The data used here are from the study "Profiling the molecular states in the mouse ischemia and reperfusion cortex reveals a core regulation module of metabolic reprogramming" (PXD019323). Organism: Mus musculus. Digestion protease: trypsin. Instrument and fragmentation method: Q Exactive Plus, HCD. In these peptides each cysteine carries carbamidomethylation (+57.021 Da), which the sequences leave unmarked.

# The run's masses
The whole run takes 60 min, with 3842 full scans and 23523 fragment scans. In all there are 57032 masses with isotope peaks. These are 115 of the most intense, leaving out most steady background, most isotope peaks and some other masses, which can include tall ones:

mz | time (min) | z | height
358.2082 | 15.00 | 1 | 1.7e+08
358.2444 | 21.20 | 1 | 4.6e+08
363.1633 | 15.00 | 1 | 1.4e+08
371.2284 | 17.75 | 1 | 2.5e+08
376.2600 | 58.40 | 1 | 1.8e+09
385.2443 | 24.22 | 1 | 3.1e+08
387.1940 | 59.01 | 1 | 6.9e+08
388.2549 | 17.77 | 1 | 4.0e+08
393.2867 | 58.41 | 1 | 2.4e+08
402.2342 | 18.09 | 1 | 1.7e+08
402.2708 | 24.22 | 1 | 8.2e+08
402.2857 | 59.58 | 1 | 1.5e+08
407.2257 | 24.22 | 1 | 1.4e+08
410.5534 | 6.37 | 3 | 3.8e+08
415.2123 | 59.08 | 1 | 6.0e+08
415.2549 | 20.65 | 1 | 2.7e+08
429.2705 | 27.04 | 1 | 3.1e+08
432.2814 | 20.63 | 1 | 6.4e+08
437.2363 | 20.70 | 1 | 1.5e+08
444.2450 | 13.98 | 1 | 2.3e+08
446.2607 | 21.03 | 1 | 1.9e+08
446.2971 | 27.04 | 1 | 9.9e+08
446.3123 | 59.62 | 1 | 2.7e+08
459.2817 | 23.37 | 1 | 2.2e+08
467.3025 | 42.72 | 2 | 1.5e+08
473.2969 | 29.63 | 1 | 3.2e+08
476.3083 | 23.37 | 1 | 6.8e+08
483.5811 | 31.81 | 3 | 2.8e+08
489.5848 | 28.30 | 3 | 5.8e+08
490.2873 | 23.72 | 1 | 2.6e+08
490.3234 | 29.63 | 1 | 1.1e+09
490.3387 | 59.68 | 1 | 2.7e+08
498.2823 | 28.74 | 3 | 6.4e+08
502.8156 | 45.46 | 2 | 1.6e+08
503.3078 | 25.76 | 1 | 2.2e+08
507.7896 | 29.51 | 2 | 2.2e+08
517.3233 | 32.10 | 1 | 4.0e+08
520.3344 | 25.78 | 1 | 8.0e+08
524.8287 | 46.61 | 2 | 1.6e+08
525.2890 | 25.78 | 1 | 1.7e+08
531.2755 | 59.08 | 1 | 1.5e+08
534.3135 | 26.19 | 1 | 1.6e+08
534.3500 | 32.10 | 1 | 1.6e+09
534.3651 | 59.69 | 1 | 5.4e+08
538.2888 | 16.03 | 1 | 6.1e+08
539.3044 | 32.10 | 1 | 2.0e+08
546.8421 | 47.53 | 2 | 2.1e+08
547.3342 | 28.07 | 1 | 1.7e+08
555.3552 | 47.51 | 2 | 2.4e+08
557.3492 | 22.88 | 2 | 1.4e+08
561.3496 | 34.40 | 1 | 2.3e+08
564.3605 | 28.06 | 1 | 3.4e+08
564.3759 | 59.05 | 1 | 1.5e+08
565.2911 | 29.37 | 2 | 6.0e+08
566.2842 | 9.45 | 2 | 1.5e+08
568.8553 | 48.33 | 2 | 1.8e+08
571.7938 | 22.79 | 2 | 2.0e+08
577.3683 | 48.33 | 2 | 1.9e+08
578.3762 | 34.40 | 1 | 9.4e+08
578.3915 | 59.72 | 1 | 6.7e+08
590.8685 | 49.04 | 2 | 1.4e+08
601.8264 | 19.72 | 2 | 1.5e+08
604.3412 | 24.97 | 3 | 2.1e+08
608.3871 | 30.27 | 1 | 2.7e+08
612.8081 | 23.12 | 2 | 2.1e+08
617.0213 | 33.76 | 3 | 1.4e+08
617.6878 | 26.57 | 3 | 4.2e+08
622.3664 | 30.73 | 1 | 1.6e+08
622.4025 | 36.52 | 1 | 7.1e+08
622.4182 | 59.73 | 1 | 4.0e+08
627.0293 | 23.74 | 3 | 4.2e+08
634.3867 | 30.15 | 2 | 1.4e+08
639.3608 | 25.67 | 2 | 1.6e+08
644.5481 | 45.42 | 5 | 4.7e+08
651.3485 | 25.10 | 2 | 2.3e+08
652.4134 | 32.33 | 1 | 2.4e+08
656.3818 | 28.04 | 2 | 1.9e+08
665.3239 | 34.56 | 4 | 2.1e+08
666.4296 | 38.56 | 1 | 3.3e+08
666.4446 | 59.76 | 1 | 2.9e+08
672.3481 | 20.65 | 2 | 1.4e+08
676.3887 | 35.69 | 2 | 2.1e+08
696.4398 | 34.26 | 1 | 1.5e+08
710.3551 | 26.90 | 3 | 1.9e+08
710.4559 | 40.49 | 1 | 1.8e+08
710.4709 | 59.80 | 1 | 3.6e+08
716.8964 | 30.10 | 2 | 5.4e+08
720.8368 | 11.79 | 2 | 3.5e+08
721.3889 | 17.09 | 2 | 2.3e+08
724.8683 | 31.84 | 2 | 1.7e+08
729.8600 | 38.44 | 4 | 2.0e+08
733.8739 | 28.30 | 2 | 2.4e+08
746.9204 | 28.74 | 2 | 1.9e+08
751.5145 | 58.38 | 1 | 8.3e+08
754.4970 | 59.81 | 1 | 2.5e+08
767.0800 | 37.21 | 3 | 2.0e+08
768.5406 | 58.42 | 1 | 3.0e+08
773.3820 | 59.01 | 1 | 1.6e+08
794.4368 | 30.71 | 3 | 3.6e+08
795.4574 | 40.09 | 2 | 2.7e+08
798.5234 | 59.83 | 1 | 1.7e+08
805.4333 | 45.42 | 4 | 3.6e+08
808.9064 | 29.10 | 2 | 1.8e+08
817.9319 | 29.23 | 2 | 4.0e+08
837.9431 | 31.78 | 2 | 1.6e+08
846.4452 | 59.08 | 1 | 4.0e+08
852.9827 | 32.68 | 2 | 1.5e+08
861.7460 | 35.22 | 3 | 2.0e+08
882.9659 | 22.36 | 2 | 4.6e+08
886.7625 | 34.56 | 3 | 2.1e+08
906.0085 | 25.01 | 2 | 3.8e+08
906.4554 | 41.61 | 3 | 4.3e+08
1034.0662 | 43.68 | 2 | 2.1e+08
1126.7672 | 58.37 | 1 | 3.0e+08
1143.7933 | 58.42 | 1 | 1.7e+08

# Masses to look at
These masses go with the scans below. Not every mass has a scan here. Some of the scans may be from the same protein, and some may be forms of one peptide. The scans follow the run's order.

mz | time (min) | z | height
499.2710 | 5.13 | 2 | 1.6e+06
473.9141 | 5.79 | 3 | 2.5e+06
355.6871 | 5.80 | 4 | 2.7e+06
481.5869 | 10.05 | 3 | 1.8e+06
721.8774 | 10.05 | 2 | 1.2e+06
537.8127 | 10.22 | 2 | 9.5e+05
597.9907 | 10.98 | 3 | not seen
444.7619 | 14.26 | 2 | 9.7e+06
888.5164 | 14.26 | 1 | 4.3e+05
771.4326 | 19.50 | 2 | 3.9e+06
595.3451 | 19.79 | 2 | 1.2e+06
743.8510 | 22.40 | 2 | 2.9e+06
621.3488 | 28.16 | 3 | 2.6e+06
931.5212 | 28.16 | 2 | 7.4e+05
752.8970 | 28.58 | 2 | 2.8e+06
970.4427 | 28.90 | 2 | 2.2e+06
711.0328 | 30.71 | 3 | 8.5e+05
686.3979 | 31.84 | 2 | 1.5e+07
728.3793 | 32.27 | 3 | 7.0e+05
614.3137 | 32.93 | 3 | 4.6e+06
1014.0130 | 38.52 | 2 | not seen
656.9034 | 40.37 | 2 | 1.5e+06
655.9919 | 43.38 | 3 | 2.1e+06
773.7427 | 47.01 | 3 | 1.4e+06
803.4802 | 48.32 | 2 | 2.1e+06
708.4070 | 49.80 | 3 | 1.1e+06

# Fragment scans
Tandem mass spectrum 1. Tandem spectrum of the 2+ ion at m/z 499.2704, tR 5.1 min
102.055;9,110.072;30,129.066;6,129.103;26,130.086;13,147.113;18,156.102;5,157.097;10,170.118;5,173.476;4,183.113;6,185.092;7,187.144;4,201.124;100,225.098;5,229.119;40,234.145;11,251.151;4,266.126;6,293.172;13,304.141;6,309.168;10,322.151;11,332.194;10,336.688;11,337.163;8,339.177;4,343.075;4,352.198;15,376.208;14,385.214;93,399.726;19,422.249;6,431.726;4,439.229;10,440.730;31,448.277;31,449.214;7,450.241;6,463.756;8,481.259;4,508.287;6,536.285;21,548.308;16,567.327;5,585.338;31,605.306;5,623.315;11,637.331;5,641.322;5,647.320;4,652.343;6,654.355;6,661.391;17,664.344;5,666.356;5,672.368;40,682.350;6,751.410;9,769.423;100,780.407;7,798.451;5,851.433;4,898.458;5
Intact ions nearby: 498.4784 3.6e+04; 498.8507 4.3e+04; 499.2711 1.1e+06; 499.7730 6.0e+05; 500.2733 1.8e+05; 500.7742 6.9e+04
Best match: VEPSHK(+86.04)SK
Est. probability: 90%
Identified fragments: 102.055 [imm E], 110.072 [imm H], 129.103 [y1-H2O], 130.086 [y1-NH3], 147.113 [y1], 157.097 [internal PS-CO], 185.092 [internal PS], 201.124 [a2], 225.098 [internal SH], 229.119 [b2], 234.145 [y2], 293.172 [y4++], 304.141 [internal PSH-H2O], 322.151 [internal PSH], 336.688 [y5++], 352.198 [internal HK(+86.04)], 376.208 [y6-H2O++], 385.214 [y6++], 439.229 [internal SHK(+86.04)], 440.730 [y7-H2O++], 448.277 [y3], 536.285 [internal PSHK(+86.04)], 567.327 [y4-H2O], 585.338 [y4], 623.315 [internal PSHK(+86.04)S], 654.355 [y5-H2O], 672.368 [y5], 751.410 [y6-H2O], 769.423 [y6], 851.433 [b7], 898.458 [y7]

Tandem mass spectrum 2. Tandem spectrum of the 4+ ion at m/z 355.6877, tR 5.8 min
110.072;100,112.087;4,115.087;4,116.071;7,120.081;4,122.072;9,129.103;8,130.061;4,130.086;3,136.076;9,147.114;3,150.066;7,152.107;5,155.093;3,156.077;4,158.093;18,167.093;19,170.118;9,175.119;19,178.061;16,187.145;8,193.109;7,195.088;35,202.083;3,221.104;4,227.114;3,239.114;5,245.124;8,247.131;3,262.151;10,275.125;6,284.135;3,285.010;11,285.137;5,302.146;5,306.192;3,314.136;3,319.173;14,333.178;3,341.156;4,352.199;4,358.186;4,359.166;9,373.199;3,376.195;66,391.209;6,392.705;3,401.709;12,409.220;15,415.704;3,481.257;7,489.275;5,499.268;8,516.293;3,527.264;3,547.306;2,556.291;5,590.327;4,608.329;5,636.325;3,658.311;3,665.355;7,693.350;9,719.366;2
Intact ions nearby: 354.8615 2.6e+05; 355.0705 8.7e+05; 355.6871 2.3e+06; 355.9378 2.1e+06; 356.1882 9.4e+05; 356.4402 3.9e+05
Best match: GHK(+86.04)FHHTIGGSR
Est. probability: 90%
Identified fragments: 110.072 [imm H], 112.087 [imm R-NH3], 120.081 [imm F], 158.093 [y1-NH3], 167.093 [a2], 175.119 [y1], 195.088 [b2], 202.083 [internal GGS], 221.104 [internal HT-H2O], 239.114 [internal HT], 245.124 [y2-NH3], 247.131 [internal HH-CO], 262.151 [y2], 275.125 [internal HH], 285.137 [internal FH], 302.146 [y3-NH3], 319.173 [y3], 352.199 [internal HK(+86.04)], 358.186 [y4-H2O], 359.166 [y4-NH3], 376.195 [y4], 391.209 [b3-H2O], 409.220 [b3], 415.704 [b6++], 489.275 [y5], 499.268 [internal HK(+86.04)F], 556.291 [b4], 590.327 [y6], 636.325 [internal HK(+86.04)FH], 665.355 [a5], 693.350 [b5]

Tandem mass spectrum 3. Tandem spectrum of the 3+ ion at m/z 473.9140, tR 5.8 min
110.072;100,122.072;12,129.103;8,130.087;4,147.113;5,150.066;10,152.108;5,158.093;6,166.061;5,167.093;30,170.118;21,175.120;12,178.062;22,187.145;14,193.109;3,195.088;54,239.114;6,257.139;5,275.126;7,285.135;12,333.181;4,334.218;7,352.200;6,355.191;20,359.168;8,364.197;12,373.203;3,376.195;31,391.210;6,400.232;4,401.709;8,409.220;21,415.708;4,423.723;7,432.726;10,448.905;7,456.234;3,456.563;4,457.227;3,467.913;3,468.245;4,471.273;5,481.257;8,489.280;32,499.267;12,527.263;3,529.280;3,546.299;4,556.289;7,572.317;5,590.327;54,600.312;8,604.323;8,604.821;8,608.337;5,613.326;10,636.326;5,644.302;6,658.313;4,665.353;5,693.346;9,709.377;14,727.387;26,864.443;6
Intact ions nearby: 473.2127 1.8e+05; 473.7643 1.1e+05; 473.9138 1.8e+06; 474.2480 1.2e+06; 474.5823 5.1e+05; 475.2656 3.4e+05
Same neutral mass as scan 2, in a different charge state and at about the same time. Recurring here: scan 2's b3, b4, b5, b6++, y1, y4, y5 and y6.
Best match: GHK(+86.04)FHHTIGGSR
Est. probability: 90%
Identified fragments: 110.072 [imm H], 158.093 [y1-NH3], 167.093 [a2], 175.120 [y1], 195.088 [b2], 239.114 [internal HT], 257.139 [internal FH-CO], 275.126 [internal HH], 285.135 [internal FH], 352.200 [internal HK(+86.04)], 355.191 [y7-H2O++], 359.168 [y4-NH3], 364.197 [y7++], 376.195 [y4], 391.210 [b3-H2O], 409.220 [b3], 415.708 [b6++], 423.723 [y8-H2O++], 432.726 [y8++], 457.227 [b7-H2O++], 467.913 [parent-H2O+++], 468.245 [parent-H2O+++ M+1], 471.273 [y5-H2O], 489.280 [y5], 499.267 [internal HK(+86.04)F], 556.289 [b4], 572.317 [y6-H2O], 590.327 [y6], 604.323 [y10-H2O++], 604.821 [y10-H2O++ M+1], 613.326 [y10++], 636.326 [internal HK(+86.04)FH], 665.353 [a5], 693.346 [b5], 709.377 [y7-H2O], 727.387 [y7], 864.443 [y8]

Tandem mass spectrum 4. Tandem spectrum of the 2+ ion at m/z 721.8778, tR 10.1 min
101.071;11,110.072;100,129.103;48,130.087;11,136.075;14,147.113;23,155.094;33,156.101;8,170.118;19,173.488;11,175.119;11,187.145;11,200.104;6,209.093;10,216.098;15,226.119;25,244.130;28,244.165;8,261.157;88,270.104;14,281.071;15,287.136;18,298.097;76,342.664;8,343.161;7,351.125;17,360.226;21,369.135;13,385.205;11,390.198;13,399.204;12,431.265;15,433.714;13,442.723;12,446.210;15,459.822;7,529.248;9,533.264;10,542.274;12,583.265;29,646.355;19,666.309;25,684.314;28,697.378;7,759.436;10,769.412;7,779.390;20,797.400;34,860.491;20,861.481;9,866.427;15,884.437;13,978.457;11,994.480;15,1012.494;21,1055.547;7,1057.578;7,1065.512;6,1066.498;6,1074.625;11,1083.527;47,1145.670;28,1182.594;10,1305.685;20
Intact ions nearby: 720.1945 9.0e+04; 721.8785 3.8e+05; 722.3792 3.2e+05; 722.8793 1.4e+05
Best match: HCAK(+86.04)TISQAVNK
Est. probability: 90%
Identified fragments: 101.071 [imm Q], 110.072 [imm H], 129.103 [y1-H2O], 130.087 [y1-NH3], 147.113 [y1], 200.104 [internal QA], 216.098 [internal SQ], 244.130 [y2-NH3], 261.157 [y2], 270.104 [a2], 287.136 [internal SQA], 298.097 [b2], 351.125 [b3-H2O], 360.226 [y3], 369.135 [b3], 390.198 [b6-H2O++], 399.204 [b6++], 431.265 [y4], 433.714 [b7-H2O++], 442.723 [b7++], 446.210 [internal CAK(+86.04)], 533.264 [b9-H2O++], 542.274 [b9++], 583.265 [b4], 646.355 [y6], 666.309 [b5-H2O], 684.314 [b5], 759.436 [y7], 779.390 [b6-H2O], 797.400 [b6], 860.491 [y8], 866.427 [b7-H2O], 884.437 [b7], 994.480 [b8-H2O], 1012.494 [b8], 1057.578 [y9-NH3], 1065.512 [b9-H2O], 1066.498 [b9-NH3], 1074.625 [y9], 1083.527 [b9], 1145.670 [y10], 1182.594 [b10], 1305.685 [y11]

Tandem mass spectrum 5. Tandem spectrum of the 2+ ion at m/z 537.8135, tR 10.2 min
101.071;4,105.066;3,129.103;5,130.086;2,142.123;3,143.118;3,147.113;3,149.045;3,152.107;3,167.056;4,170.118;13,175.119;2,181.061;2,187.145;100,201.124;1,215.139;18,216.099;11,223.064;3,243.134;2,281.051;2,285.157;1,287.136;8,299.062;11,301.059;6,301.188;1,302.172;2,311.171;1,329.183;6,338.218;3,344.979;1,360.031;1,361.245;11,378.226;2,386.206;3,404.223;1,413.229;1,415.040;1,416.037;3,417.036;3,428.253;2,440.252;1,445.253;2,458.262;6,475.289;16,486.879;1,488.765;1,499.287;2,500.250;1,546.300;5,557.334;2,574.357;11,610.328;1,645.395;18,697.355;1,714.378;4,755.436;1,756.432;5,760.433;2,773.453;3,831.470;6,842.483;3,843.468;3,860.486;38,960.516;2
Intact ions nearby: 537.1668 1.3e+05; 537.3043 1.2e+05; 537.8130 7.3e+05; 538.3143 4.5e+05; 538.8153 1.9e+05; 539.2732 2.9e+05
Best match: TISQAVNK(+86.04)K
Est. probability: 90%
Identified fragments: 101.071 [imm Q], 129.103 [y1-H2O], 130.086 [y1-NH3], 147.113 [y1], 187.145 [a2], 201.124 [internal IS], 215.139 [b2], 216.099 [internal SQ], 285.157 [internal AVN], 287.136 [internal SQA], 301.188 [internal NK(+86.04)-CO], 302.172 [b3], 329.183 [internal NK(+86.04)], 361.245 [y2], 386.206 [internal SQAV], 428.253 [internal VNK(+86.04)], 458.262 [y3-NH3], 475.289 [y3], 499.287 [internal AVNK(+86.04)], 557.334 [y4-NH3], 574.357 [y4], 645.395 [y5], 697.355 [b7-NH3], 714.378 [b7], 756.432 [y6-NH3], 773.453 [y6], 842.483 [y7-H2O], 860.486 [y7]

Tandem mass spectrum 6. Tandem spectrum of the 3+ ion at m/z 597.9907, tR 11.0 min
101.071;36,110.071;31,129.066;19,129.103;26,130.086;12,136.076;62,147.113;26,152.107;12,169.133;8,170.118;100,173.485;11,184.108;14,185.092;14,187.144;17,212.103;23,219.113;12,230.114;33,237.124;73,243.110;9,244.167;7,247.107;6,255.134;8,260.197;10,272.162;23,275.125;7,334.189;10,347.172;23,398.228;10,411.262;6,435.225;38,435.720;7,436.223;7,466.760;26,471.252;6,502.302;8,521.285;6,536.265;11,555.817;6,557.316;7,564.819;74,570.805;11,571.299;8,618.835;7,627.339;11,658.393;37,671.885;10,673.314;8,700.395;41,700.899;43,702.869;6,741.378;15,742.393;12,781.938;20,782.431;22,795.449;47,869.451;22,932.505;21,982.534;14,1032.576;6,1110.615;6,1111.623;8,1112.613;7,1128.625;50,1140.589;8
Best match: GATYGK(+86.04)PVHHGVNQLK
Est. probability: 90%
Identified fragments: 101.071 [a2], 110.071 [imm H], 129.066 [b2], 129.103 [y1-H2O], 130.086 [y1-NH3], 136.076 [imm Y], 147.113 [y1], 212.103 [b3-H2O], 230.114 [b3], 243.110 [internal NQ], 244.167 [internal GK(+86.04)-CO], 260.197 [y2], 272.162 [internal GK(+86.04)], 275.125 [internal HH], 334.189 [internal PVH], 398.228 [y7++], 411.262 [internal K(+86.04)PV], 435.225 [internal YGK(+86.04)], 466.760 [y8++], 502.302 [y4], 564.819 [y10++], 627.339 [internal PVHHGV], 658.393 [y6], 671.885 [y11++], 700.395 [y12++], 700.899 [y12++ M+1], 795.449 [y7], 932.505 [y8], 1128.625 [y10]

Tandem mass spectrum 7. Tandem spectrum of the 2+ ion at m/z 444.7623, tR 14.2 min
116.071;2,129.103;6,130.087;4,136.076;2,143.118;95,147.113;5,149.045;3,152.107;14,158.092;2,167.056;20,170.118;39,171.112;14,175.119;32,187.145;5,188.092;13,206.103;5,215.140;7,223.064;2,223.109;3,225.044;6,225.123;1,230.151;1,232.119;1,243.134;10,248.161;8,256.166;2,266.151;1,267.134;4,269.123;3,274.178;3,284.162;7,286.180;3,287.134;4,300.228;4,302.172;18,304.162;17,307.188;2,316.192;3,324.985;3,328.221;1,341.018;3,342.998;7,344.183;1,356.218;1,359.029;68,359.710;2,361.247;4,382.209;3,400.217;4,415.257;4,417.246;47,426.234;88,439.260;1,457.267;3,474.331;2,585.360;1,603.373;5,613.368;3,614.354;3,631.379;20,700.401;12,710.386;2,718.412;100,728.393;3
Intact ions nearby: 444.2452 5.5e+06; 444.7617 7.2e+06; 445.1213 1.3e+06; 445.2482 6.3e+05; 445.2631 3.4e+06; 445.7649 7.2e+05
Best match: GLSK(+86.04)IER
Est. probability: 90%
Identified fragments: 143.118 [a2], 158.092 [y1-NH3], 171.112 [b2], 175.119 [y1], 215.140 [internal IE-CO], 225.123 [internal IE-H2O], 230.151 [a3], 243.134 [internal IE], 274.178 [internal SK(+86.04)-CO], 284.162 [internal SK(+86.04)-H2O], 287.134 [y2-NH3], 300.228 [internal K(+86.04)I-CO], 302.172 [internal SK(+86.04)], 304.162 [y2], 307.188 [y4-H2O++], 316.192 [y4++], 328.221 [internal K(+86.04)I], 359.710 [y5++], 400.217 [y3-NH3], 415.257 [internal LSK(+86.04)], 417.246 [y3], 457.267 [internal K(+86.04)IE], 585.360 [b5], 613.368 [y4-H2O], 614.354 [y4-NH3], 631.379 [y4], 700.401 [y5-H2O], 718.412 [y5]

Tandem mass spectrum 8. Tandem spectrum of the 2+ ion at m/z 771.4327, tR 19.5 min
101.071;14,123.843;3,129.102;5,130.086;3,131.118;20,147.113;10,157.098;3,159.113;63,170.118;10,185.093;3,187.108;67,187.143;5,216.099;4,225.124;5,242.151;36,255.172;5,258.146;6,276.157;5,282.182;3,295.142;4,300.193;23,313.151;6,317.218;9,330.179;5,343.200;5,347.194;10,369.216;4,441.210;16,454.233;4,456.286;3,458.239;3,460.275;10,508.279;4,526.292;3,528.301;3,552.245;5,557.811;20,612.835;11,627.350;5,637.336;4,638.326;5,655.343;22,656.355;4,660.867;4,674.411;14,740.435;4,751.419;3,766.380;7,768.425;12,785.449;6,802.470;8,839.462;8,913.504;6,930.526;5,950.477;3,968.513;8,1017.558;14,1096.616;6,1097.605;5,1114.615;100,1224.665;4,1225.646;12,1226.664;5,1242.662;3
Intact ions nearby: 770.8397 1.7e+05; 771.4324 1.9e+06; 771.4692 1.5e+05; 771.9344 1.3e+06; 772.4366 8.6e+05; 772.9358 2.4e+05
Best match: SVLQPSQQK(+86.04)LAEK
Est. probability: 90%
Identified fragments: 101.071 [imm Q], 129.102 [y1-H2O], 130.086 [y1-NH3], 147.113 [y1], 157.098 [internal PS-CO], 159.113 [a2], 185.093 [internal PS], 187.108 [b2], 216.099 [internal SQ], 242.151 [internal LQ], 258.146 [y2-H2O], 276.157 [y2], 282.182 [b3-H2O], 295.142 [internal QPS-H2O], 300.193 [b3], 313.151 [internal QPS], 343.200 [internal QK(+86.04)], 347.194 [y3], 441.210 [internal QPSQ], 456.286 [internal QK(+86.04)L], 460.275 [y4], 508.279 [b5-NH3], 528.301 [internal K(+86.04)LAE], 557.811 [y9++], 612.835 [y10-H2O++], 655.343 [internal PSQQK(+86.04)], 674.411 [y5], 768.425 [internal PSQQK(+86.04)L], 785.449 [y6-NH3], 802.470 [y6], 913.504 [y7-NH3], 930.526 [y7], 1017.558 [y8], 1114.615 [y9], 1224.665 [y10-H2O], 1225.646 [y10-NH3], 1242.662 [y10]

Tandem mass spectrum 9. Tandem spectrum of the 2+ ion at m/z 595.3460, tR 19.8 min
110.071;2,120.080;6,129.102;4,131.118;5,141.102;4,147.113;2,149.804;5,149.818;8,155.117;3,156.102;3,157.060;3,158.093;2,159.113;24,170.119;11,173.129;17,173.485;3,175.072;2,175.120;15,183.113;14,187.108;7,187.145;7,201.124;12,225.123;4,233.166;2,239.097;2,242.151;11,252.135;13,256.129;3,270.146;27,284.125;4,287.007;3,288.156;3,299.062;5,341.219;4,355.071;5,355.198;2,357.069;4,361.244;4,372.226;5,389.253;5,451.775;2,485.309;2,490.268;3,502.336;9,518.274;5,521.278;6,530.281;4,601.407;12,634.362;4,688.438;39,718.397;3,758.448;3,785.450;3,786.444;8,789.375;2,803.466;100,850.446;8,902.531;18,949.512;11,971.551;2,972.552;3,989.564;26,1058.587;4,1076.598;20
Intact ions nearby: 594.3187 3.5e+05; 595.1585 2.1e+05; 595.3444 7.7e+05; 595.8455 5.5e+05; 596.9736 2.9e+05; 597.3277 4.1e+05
Best match: LSSVDSVLK(+86.04)R
Est. probability: 90%
Identified fragments: 157.060 [internal SS-H2O], 158.093 [y1-NH3], 159.113 [internal SV-CO], 173.129 [a2], 175.072 [internal SS], 175.120 [y1], 183.113 [b2-H2O], 187.108 [internal SV], 201.124 [b2], 270.146 [b3-H2O], 288.156 [b3], 372.226 [y2-NH3], 389.253 [y2], 451.775 [y7++], 485.309 [y3-NH3], 502.336 [y3], 601.407 [y4], 688.438 [y5], 785.450 [y6-H2O], 786.444 [y6-NH3], 803.466 [y6], 902.531 [y7], 971.551 [y8-H2O], 972.552 [y8-H2O M+1], 989.564 [y8], 1058.587 [y9-H2O], 1076.598 [y9]

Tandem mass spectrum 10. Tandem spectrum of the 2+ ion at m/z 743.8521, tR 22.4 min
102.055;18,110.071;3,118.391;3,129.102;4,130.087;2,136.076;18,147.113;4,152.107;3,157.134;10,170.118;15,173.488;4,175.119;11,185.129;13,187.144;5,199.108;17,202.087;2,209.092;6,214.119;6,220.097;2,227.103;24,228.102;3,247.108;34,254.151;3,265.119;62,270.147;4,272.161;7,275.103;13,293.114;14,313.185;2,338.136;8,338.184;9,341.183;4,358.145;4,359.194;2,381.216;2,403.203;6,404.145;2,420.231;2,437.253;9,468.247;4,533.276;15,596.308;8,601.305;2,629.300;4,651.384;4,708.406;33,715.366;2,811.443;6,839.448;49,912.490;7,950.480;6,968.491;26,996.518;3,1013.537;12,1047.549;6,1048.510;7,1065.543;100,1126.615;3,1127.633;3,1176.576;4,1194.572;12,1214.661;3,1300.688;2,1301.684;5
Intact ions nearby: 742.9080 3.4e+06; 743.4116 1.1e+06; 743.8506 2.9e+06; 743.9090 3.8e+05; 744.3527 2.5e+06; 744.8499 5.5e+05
Best match: EYEPEMGK(+86.04)VYR
Est. probability: 90%
Identified fragments: 102.055 [a1], 136.076 [imm Y], 175.119 [y1], 199.108 [internal EP-CO], 209.092 [internal EP-H2O], 227.103 [internal EP], 265.119 [a2], 272.161 [internal GK(+86.04)], 275.103 [b2-H2O], 293.114 [b2], 338.184 [y2], 358.145 [internal PEM], 403.203 [internal MGK(+86.04)], 404.145 [b3-H2O], 420.231 [y6++], 437.253 [y3], 533.276 [y8++], 629.300 [internal PEMGK(+86.04)], 651.384 [y4], 708.406 [y5], 839.448 [y6], 950.480 [y7-H2O], 968.491 [y7], 1048.510 [y8-NH3], 1065.543 [y8], 1176.576 [y9-H2O]

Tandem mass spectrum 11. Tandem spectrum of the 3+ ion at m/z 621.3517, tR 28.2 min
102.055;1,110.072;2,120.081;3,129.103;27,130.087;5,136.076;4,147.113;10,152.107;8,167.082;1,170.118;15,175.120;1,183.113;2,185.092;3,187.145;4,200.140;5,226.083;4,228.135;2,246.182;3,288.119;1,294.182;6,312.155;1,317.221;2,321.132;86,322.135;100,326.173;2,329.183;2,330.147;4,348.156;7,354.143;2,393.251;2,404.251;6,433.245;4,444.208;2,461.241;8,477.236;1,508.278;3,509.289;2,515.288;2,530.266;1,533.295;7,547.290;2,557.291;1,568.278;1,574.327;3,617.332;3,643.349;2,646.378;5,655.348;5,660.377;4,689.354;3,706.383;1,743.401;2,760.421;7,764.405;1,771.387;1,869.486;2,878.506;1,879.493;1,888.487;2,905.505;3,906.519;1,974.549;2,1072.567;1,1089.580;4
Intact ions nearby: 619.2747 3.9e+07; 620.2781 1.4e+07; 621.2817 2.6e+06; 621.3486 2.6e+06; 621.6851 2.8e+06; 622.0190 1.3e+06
Best match: AKPSYLIDK(+86.04)NLESAVK
Est. probability: 90%
Identified fragments: 102.055 [imm E], 129.103 [y1-H2O], 130.087 [y1-NH3], 136.076 [imm Y], 147.113 [y1], 183.113 [b2-NH3], 200.140 [b2], 246.182 [y2], 317.221 [y3], 404.251 [y4], 515.288 [y5-H2O], 530.266 [b5-NH3], 533.295 [y5], 547.290 [b5], 643.349 [b6-NH3], 646.378 [y6], 660.377 [b6], 743.401 [y7-NH3], 760.421 [y7], 764.405 [b13-H2O++], 888.487 [b8], 974.549 [y8], 1089.580 [y9]

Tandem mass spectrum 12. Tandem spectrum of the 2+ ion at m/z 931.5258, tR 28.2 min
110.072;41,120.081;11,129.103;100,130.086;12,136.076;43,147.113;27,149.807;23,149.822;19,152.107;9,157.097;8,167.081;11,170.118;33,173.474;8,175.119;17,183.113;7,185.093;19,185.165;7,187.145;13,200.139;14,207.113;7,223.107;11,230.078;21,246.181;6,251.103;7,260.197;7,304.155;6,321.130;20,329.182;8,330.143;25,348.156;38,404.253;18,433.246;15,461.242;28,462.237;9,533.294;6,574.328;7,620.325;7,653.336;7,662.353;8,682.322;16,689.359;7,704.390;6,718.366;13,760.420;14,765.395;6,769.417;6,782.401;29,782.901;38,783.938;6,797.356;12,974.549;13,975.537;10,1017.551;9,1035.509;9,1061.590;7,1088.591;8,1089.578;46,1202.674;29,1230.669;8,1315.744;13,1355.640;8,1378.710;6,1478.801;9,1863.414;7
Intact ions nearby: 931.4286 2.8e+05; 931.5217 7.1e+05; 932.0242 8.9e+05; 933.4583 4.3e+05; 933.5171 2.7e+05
Same neutral mass as scan 11, at another charge and at about the same time. The peaks in common include scan 11's b2, y1, y2, y4, y5, y7, y8 and y9.
Best match: AKPSYLIDK(+86.04)NLESAVK
Est. probability: 90%
Identified fragments: 129.103 [y1-H2O], 130.086 [y1-NH3], 136.076 [imm Y], 147.113 [y1], 183.113 [b2-NH3], 200.139 [b2], 246.181 [y2], 330.143 [internal PSY-H2O], 348.156 [internal PSY], 404.253 [y4], 461.242 [internal PSYL], 533.294 [y5], 574.328 [internal PSYLI], 760.420 [y7], 974.549 [y8], 1089.578 [y9], 1202.674 [y10], 1315.744 [y11], 1478.801 [y12]

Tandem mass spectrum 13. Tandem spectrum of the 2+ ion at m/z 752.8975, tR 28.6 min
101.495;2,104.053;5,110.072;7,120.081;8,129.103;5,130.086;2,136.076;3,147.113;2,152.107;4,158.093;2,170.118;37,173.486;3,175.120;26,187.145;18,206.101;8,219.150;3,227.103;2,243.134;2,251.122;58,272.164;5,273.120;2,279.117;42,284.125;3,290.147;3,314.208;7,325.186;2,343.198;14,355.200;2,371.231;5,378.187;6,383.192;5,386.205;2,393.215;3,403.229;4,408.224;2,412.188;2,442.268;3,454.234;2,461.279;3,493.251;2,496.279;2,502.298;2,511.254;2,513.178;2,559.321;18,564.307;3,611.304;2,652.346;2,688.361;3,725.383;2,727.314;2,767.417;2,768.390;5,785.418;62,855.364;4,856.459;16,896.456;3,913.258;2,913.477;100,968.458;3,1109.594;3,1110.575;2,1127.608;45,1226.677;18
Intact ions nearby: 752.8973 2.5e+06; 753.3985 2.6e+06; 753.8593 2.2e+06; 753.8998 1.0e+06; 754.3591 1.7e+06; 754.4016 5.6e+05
Best match: MFVK(+86.04)GAPEGVIDR
Est. probability: 90%
Identified fragments: 104.053 [imm M], 120.081 [imm F], 158.093 [y1-NH3], 175.120 [y1], 227.103 [internal PE], 251.122 [a2], 272.164 [internal K(+86.04)G], 273.120 [y2-NH3], 279.117 [b2], 284.125 [internal PEG], 290.147 [y2], 314.208 [internal VK(+86.04)], 343.198 [internal K(+86.04)GA], 371.231 [internal VK(+86.04)G], 378.187 [b3], 383.192 [internal PEGV], 386.205 [y3-NH3], 393.215 [y7++], 403.229 [y3], 442.268 [internal VK(+86.04)GA], 461.279 [internal FVK(+86.04)], 496.279 [internal PEGVI], 502.298 [y4], 559.321 [y5], 564.307 [y10++], 611.304 [internal PEGVID], 688.361 [y6], 768.390 [y7-NH3], 785.418 [y7], 856.459 [y8], 896.456 [y9-NH3], 913.477 [y9], 1109.594 [y10-H2O], 1110.575 [y10-NH3], 1127.608 [y10], 1226.677 [y11]

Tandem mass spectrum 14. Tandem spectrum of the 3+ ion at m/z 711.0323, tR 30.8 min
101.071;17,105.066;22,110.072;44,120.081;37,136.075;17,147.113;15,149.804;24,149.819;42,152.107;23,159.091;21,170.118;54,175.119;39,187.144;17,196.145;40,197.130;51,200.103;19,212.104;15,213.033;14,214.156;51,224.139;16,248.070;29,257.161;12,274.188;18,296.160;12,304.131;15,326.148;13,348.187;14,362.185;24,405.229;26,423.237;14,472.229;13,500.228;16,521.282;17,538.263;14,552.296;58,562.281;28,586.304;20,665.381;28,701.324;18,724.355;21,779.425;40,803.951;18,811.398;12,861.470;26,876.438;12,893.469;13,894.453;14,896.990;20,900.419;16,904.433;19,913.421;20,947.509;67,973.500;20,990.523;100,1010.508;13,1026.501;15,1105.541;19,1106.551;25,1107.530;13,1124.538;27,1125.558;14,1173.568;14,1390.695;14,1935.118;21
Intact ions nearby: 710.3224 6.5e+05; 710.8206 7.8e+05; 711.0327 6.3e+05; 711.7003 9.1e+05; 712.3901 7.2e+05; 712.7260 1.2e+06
Best match: QLAQYHAK(+86.04)DPNNLFMVR
Est. probability: 90%
Identified fragments: 101.071 [a1], 110.072 [imm H], 120.081 [imm F], 136.075 [imm Y], 175.119 [y1], 200.103 [internal AQ], 212.104 [internal PN], 214.156 [a2], 224.139 [b2-H2O], 257.161 [y2-NH3], 274.188 [y2], 296.160 [b3-NH3], 326.148 [internal PNN], 362.185 [b6-H2O++], 405.229 [y3], 423.237 [b4-H2O], 500.228 [internal AQYH], 538.263 [internal HAK(+86.04)D], 552.296 [y4], 562.281 [b9-H2O++], 586.304 [b5-H2O], 665.381 [y5], 779.425 [y6], 876.438 [y7-NH3], 893.469 [y7], 973.500 [y8-NH3], 990.523 [y8], 1105.541 [y9], 1106.551 [y9 M+1], 1124.538 [b9-NH3]

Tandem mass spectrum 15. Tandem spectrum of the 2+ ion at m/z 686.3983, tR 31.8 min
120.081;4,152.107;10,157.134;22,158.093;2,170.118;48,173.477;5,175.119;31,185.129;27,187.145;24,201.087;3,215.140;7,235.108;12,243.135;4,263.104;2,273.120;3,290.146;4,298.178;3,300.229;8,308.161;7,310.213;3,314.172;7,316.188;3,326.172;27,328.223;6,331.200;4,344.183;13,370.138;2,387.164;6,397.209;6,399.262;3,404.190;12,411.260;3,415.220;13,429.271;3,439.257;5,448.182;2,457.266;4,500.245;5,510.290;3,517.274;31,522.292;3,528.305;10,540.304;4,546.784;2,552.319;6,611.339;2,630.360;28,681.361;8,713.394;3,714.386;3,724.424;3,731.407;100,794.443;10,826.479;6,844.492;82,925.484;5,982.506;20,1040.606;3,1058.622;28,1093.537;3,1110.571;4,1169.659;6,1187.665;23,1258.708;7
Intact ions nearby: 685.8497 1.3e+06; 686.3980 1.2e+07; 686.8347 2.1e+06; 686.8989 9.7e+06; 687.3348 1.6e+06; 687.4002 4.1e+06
Best match: LAEK(+86.04)LTILNDR
Est. probability: 90%
Identified fragments: 157.134 [a2], 158.093 [y1-NH3], 175.119 [y1], 185.129 [b2], 187.145 [internal LT-CO], 201.087 [internal AE], 215.140 [internal LT], 273.120 [y2-NH3], 290.146 [y2], 300.229 [internal K(+86.04)L-CO], 314.172 [b3], 316.188 [internal EK(+86.04)-CO], 326.172 [internal EK(+86.04)-H2O], 328.223 [internal K(+86.04)L], 344.183 [internal EK(+86.04)], 387.164 [y3-NH3], 397.209 [internal AEK(+86.04)-H2O], 404.190 [y3], 411.260 [internal K(+86.04)LT-H2O], 415.220 [internal AEK(+86.04)], 429.271 [internal K(+86.04)LT], 439.257 [internal EK(+86.04)L-H2O], 457.266 [internal EK(+86.04)L], 500.245 [y4-NH3], 510.290 [b4-H2O], 517.274 [y4], 528.305 [b4], 630.360 [y5], 713.394 [y6-H2O], 714.386 [y6-NH3], 724.424 [b6-H2O], 731.407 [y6], 826.479 [y7-H2O], 844.492 [y7], 1040.606 [y8-H2O], 1058.622 [y8], 1169.659 [y9-H2O], 1187.665 [y9], 1258.708 [y10]

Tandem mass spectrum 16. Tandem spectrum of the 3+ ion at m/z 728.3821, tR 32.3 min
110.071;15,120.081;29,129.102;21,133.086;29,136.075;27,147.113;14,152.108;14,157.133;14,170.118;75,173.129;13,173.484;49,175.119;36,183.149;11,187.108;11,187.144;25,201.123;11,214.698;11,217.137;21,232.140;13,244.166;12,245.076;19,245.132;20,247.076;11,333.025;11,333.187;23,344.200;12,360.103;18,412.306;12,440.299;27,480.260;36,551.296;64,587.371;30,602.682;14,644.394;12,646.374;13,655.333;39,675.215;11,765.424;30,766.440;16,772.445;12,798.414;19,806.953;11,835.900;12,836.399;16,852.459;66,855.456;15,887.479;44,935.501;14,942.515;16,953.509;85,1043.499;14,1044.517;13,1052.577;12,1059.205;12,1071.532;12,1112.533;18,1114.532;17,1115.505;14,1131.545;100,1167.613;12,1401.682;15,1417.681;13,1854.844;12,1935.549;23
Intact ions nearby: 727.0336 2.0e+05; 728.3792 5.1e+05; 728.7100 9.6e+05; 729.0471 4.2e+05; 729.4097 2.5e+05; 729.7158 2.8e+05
Best match: RIGIFGQDEDVTSK(+86.04)AFTGR
Est. probability: 90%
Identified fragments: 120.081 [imm F], 173.129 [internal VT-CO], 175.119 [y1], 201.123 [internal VT], 232.140 [y2], 245.076 [internal DE], 333.187 [y3], 360.103 [internal DED], 412.306 [a4], 440.299 [b4], 480.260 [y4], 551.296 [y5], 587.371 [b5], 644.394 [b6], 765.424 [y6], 772.445 [b7], 852.459 [y7], 887.479 [b8], 935.501 [y8-H2O], 953.509 [y8], 1052.577 [y9], 1114.532 [b10-NH3], 1131.545 [b10], 1167.613 [y10], 1401.682 [b13-NH3]

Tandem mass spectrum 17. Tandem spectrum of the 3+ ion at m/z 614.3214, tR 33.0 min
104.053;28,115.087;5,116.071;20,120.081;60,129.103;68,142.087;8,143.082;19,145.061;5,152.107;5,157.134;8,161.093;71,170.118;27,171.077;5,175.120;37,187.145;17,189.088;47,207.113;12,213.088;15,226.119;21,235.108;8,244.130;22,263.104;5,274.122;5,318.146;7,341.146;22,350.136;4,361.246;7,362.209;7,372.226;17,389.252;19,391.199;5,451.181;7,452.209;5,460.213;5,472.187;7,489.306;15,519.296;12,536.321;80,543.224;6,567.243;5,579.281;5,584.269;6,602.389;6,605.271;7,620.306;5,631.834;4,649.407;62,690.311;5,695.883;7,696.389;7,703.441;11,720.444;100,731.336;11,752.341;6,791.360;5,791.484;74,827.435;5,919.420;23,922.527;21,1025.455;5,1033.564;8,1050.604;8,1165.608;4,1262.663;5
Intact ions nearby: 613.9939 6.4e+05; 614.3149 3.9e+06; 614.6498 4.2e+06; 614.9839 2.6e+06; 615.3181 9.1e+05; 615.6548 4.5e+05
Best match: TSFDKPDQMAALFK(+86.04)R
Est. probability: 90%
Identified fragments: 104.053 [imm M], 115.087 [internal AA-CO], 120.081 [imm F], 143.082 [internal AA], 161.093 [a2], 171.077 [b2-H2O], 175.120 [y1], 189.088 [b2], 207.113 [internal SF-CO], 213.088 [internal PD], 235.108 [internal SF], 244.130 [internal DK], 263.104 [internal FD], 274.122 [internal MAA], 318.146 [b3-H2O], 341.146 [internal PDQ], 350.136 [internal SFD], 362.209 [internal FK(+86.04)], 372.226 [y2-NH3], 389.252 [y2], 391.199 [internal FDK], 451.181 [b4], 460.213 [b8++], 472.187 [internal PDQM], 519.296 [y3-NH3], 536.321 [y3], 543.224 [internal PDQMA], 579.281 [b5], 631.834 [y10++], 649.407 [y4], 695.883 [y11++], 696.389 [y11++ M+1], 720.444 [y5], 791.360 [b7], 791.484 [y6], 919.420 [b8], 922.527 [y7], 1165.608 [y9], 1262.663 [y10]

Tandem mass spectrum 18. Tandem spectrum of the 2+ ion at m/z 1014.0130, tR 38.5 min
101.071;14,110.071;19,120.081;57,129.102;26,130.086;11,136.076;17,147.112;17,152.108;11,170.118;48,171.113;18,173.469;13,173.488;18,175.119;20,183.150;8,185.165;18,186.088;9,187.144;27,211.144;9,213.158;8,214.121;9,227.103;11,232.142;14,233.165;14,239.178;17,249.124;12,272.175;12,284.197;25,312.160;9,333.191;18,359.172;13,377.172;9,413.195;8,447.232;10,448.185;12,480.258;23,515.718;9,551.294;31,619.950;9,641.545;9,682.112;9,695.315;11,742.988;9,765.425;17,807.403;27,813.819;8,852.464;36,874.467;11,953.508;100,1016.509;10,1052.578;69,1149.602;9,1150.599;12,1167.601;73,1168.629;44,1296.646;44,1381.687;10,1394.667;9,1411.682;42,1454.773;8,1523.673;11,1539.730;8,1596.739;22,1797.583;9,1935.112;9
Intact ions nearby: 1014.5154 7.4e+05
Compared with scan 16, this peptide measures about 156.11 Da lighter. Shared peaks include scan 16's y3, y4, y5, y6, y7, y8, y9 and y10.
Best match: IGIFGQDEDVTSK(+86.04)AFTGR
Est. probability: 90%
Identified fragments: 101.071 [imm Q], 120.081 [imm F], 171.113 [b2], 175.119 [y1], 186.088 [internal GQ], 232.142 [y2], 249.124 [internal FT], 284.197 [b3], 333.191 [y3], 448.185 [internal FGQD], 480.258 [y4], 551.294 [y5], 765.425 [y6], 852.464 [y7], 953.508 [y8], 1052.578 [y9], 1149.602 [y10-H2O], 1150.599 [y10-H2O M+1], 1167.601 [y10], 1296.646 [y11], 1411.682 [y12], 1539.730 [y13], 1596.739 [y14]

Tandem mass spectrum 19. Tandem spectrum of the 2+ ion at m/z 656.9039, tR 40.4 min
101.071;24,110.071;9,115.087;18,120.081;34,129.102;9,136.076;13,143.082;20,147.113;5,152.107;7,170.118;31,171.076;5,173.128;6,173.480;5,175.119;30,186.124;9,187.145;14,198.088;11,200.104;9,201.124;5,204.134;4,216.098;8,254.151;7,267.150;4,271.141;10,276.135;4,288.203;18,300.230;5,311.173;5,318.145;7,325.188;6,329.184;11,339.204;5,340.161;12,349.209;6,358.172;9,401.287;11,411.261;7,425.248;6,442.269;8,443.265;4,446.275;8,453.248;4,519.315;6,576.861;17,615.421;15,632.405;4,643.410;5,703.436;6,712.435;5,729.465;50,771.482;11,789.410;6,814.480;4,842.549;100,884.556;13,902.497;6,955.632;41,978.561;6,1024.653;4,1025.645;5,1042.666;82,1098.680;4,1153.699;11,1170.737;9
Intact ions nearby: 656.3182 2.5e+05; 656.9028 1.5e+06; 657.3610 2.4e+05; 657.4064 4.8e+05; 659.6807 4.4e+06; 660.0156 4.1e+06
Best match: AAQSLLNK(+86.04)LIR
Est. probability: 90%
Identified fragments: 101.071 [imm Q], 115.087 [a2], 143.082 [b2], 173.128 [internal SL-CO], 175.119 [y1], 198.088 [internal QS-H2O], 200.104 [internal AQ], 201.124 [internal SL], 216.098 [internal QS], 271.141 [b3], 288.203 [y2], 329.184 [internal NK(+86.04)], 340.161 [b4-H2O], 358.172 [b4], 401.287 [y3], 442.269 [internal LNK(+86.04)], 453.248 [b5-H2O], 576.861 [y9-H2O++], 615.421 [y4], 712.435 [y5-NH3], 729.465 [y5], 842.549 [y6], 955.632 [y7], 1024.653 [y8-H2O], 1025.645 [y8-NH3], 1042.666 [y8], 1153.699 [y9-NH3]

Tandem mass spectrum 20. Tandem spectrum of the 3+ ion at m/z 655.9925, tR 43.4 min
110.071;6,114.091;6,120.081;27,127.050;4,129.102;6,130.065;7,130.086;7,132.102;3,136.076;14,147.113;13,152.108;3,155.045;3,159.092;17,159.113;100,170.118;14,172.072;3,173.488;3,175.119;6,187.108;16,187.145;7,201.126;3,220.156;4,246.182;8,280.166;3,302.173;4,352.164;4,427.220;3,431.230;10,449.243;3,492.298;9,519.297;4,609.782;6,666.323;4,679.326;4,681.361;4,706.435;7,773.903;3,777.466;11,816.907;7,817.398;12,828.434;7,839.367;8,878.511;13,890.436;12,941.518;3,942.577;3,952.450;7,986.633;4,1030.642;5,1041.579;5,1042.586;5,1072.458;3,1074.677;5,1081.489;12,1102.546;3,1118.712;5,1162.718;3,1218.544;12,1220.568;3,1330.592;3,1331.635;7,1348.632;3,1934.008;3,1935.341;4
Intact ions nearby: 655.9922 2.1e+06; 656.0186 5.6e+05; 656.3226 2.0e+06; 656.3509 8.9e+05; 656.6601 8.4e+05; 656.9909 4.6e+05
Best match: SVFSK(+86.04)LHEICCSWVK
Est. probability: 90%
Identified fragments: 110.071 [imm H], 120.081 [imm F], 129.102 [y1-H2O], 130.086 [y1-NH3], 147.113 [y1], 159.092 [imm W], 159.113 [a2], 187.108 [b2], 246.182 [y2], 302.173 [internal SK(+86.04)], 431.230 [internal FSK(+86.04)-H2O], 449.243 [internal FSK(+86.04)], 519.297 [y4], 609.782 [y9++], 666.323 [y10++], 679.326 [y5], 816.907 [y12++], 839.367 [y6], 890.436 [y13++], 952.450 [y7], 1081.489 [y8], 1218.544 [y9], 1331.635 [y10]

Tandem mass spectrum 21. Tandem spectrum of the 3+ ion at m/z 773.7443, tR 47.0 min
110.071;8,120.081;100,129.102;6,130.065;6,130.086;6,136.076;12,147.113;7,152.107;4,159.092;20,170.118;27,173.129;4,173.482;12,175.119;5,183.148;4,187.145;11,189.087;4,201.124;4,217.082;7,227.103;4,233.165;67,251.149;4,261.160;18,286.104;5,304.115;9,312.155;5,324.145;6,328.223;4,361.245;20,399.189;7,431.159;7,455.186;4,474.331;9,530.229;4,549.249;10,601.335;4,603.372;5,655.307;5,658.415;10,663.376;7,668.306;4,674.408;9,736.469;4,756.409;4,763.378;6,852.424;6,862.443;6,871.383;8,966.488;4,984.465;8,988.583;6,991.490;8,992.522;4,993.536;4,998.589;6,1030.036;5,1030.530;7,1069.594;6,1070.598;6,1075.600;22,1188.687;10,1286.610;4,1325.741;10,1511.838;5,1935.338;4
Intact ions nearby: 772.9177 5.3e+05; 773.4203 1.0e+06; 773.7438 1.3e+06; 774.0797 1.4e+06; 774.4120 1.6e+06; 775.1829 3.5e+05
Best match: FLSESLMWHISSQVAELK(+86.04)K
Est. probability: 90%
Identified fragments: 110.071 [imm H], 120.081 [imm F], 129.102 [y1-H2O], 130.086 [y1-NH3], 147.113 [y1], 159.092 [imm W], 173.129 [internal LS-CO], 189.087 [internal SE-CO], 201.124 [internal LS], 217.082 [internal SE], 233.165 [a2], 251.149 [internal HI], 261.160 [b2], 286.104 [internal SES-H2O], 304.115 [internal SES], 324.145 [internal WH], 328.223 [internal LK(+86.04)], 361.245 [y2], 455.186 [internal MWH], 474.331 [y3], 603.372 [y4], 663.376 [y11++], 674.408 [y5], 756.409 [y12++], 1030.036 [y17++], 1030.530 [y17++ M+1], 1075.600 [y9], 1188.687 [y10], 1325.741 [y11], 1511.838 [y12]

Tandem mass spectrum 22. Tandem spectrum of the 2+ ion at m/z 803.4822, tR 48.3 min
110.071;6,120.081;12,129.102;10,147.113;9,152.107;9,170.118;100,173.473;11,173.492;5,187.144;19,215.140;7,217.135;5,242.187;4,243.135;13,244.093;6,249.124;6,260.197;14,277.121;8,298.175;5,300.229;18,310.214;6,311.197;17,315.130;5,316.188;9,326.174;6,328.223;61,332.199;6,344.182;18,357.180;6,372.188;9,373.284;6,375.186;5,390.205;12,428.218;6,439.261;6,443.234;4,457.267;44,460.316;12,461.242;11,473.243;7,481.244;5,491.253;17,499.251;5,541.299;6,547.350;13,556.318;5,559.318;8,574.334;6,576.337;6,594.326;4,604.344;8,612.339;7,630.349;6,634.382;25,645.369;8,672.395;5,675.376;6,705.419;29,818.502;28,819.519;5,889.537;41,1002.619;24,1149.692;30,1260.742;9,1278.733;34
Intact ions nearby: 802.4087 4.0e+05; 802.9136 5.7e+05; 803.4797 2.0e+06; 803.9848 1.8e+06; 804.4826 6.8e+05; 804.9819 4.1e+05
Best match: LK(+86.04)EFLALASSSLLK
Est. probability: 90%
Identified fragments: 120.081 [imm F], 129.102 [y1-H2O], 147.113 [y1], 242.187 [y2-H2O], 249.124 [internal EF-CO], 260.197 [y2], 277.121 [internal EF], 300.229 [a2], 310.214 [b2-H2O], 311.197 [b2-NH3], 316.188 [internal K(+86.04)E-CO], 326.174 [internal K(+86.04)E-H2O], 328.223 [b2], 332.199 [internal FLA], 344.182 [internal K(+86.04)E], 373.284 [y3], 375.186 [internal SSSL], 390.205 [internal EFL], 439.261 [b3-H2O], 457.267 [b3], 460.316 [y4], 461.242 [internal EFLA], 473.243 [internal K(+86.04)EF-H2O], 491.253 [internal K(+86.04)EF], 547.350 [y5], 576.337 [a4], 604.344 [b4], 634.382 [y6], 705.419 [y7], 818.502 [y8], 889.537 [y9], 1002.619 [y10], 1149.692 [y11], 1260.742 [y12-H2O], 1278.733 [y12]

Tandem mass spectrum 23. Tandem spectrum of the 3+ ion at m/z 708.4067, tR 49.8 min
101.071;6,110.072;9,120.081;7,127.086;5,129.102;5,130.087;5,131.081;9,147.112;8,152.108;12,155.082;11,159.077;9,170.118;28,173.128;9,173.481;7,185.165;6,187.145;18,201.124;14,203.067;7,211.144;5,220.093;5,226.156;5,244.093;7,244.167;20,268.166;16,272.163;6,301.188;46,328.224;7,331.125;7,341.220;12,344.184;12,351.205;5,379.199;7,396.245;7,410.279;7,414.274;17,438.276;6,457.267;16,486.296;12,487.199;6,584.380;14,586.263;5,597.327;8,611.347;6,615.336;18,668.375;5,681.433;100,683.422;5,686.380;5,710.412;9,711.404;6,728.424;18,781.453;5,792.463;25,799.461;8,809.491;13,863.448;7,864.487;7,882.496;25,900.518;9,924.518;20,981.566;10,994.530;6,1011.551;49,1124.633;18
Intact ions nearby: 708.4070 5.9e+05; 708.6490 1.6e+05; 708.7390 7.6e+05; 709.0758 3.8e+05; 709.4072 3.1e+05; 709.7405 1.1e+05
Best match: SALK(+86.04)ELATVLSDQPGLLGPK
Est. probability: 90%
Identified fragments: 101.071 [imm Q], 127.086 [internal PG-CO], 129.102 [y1-H2O], 130.087 [y1-NH3], 131.081 [a2], 147.112 [y1], 155.082 [internal PG], 159.077 [b2], 173.128 [internal TV-CO], 201.124 [internal TV], 203.067 [internal SD], 226.156 [y2-H2O], 244.093 [internal DQ], 244.167 [y2], 268.166 [internal PGL], 272.163 [b3], 301.188 [y3], 328.224 [internal LK(+86.04)], 331.125 [internal SDQ], 341.220 [y7++], 344.184 [internal K(+86.04)E], 414.274 [y4], 438.276 [internal PGLLG], 457.267 [internal LK(+86.04)E], 486.296 [b4], 584.380 [y6], 597.327 [b5-H2O], 615.336 [b5], 681.433 [y7], 710.412 [b6-H2O], 711.404 [b6-NH3], 728.424 [b6], 781.453 [b7-H2O], 792.463 [y8-NH3], 799.461 [b7], 809.491 [y8], 882.496 [b8-H2O], 900.518 [b8], 924.518 [y9], 981.566 [b9-H2O], 994.530 [y10-NH3], 1011.551 [y10], 1124.633 [y11]

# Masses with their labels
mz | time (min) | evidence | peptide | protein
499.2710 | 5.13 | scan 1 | VEPSHK(+86.04)SK | Atp2a2 (or a close relative)
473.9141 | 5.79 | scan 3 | GHK(+86.04)FHHTIGGSR | Rpl15
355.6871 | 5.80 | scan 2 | GHK(+86.04)FHHTIGGSR | Rpl15
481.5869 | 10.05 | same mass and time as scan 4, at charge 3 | HCAK(+86.04)TISQAVNK | Nckap1
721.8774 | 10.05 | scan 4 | HCAK(+86.04)TISQAVNK | Nckap1
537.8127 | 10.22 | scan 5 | TISQAVNK(+86.04)K | Nckap1
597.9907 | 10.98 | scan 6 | GATYGK(+86.04)PVHHGVNQLK | Rpl15
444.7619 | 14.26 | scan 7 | GLSK(+86.04)IER | Atp2a2
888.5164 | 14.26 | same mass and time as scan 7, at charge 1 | GLSK(+86.04)IER | Atp2a2
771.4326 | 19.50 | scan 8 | SVLQPSQQK(+86.04)LAEK | Nckap1
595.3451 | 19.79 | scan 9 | LSSVDSVLK(+86.04)R | Nckap1
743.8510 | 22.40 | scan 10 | EYEPEMGK(+86.04)VYR | Atp2a2 (or a close relative)
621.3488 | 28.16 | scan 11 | AKPSYLIDK(+86.04)NLESAVK | Nckap1
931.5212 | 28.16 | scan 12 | AKPSYLIDK(+86.04)NLESAVK | Nckap1
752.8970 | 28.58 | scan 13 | MFVK(+86.04)GAPEGVIDR | Atp2a2 (or a close relative)
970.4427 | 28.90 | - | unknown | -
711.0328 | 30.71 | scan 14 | QLAQYHAK(+86.04)DPNNLFMVR | Psmd2
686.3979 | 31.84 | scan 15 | LAEK(+86.04)LTILNDR | Nckap1 (or a close relative)
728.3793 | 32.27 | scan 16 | RIGIFGQDEDVTSK(+86.04)AFTGR | Atp2a2
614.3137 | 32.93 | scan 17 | TSFDKPDQMAALFK(+86.04)R | Nckap1
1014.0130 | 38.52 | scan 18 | IGIFGQDEDVTSK(+86.04)AFTGR | Atp2a2
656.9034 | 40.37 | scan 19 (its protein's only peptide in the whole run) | AAQSLLNK(+86.04)LIR | Ddx19a (rests on one peptide)
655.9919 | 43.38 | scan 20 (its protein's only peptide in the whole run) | SVFSK(+86.04)LHEICCSWVK | Ppm1e (rests on one peptide)
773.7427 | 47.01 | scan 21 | FLSESLMWHISSQVAELK(+86.04)K | Nckap1
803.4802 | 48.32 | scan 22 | LK(+86.04)EFLALASSSLLK | Nckap1
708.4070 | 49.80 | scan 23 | SALK(+86.04)ELATVLSDQPGLLGPK | Nckap1

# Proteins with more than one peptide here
- Scans 1, 7, 10, 13, 16 and 18: 6 peptides of Sarcoplasmic/endoplasmic reticulum calcium ATPase 2 (Atp2a2, O55143). These scans cover residues 121-131, 461-467, 511-523, 637-655 and 678-685 of its 1044 residues. 3 of the peptides could also come from a close relative.
- Scans 2, 3 and 6: 2 peptides of Large ribosomal subunit protein eL15 (Rpl15, Q9CZM2). These scans cover residues 78-93 and 177-188 of its 204 residues.
- Scans 4, 5, 8, 9, 11, 12, 15, 17, 21, 22 and 23: 10 peptides of Nck-associated protein 1 (Nckap1, P28660). These scans cover residues 4-23, 43-58, 348-367, 632-644, 850-868, 882-906 and 1055-1068 of its 1128 residues. 1 of the peptides could also come from a close relative.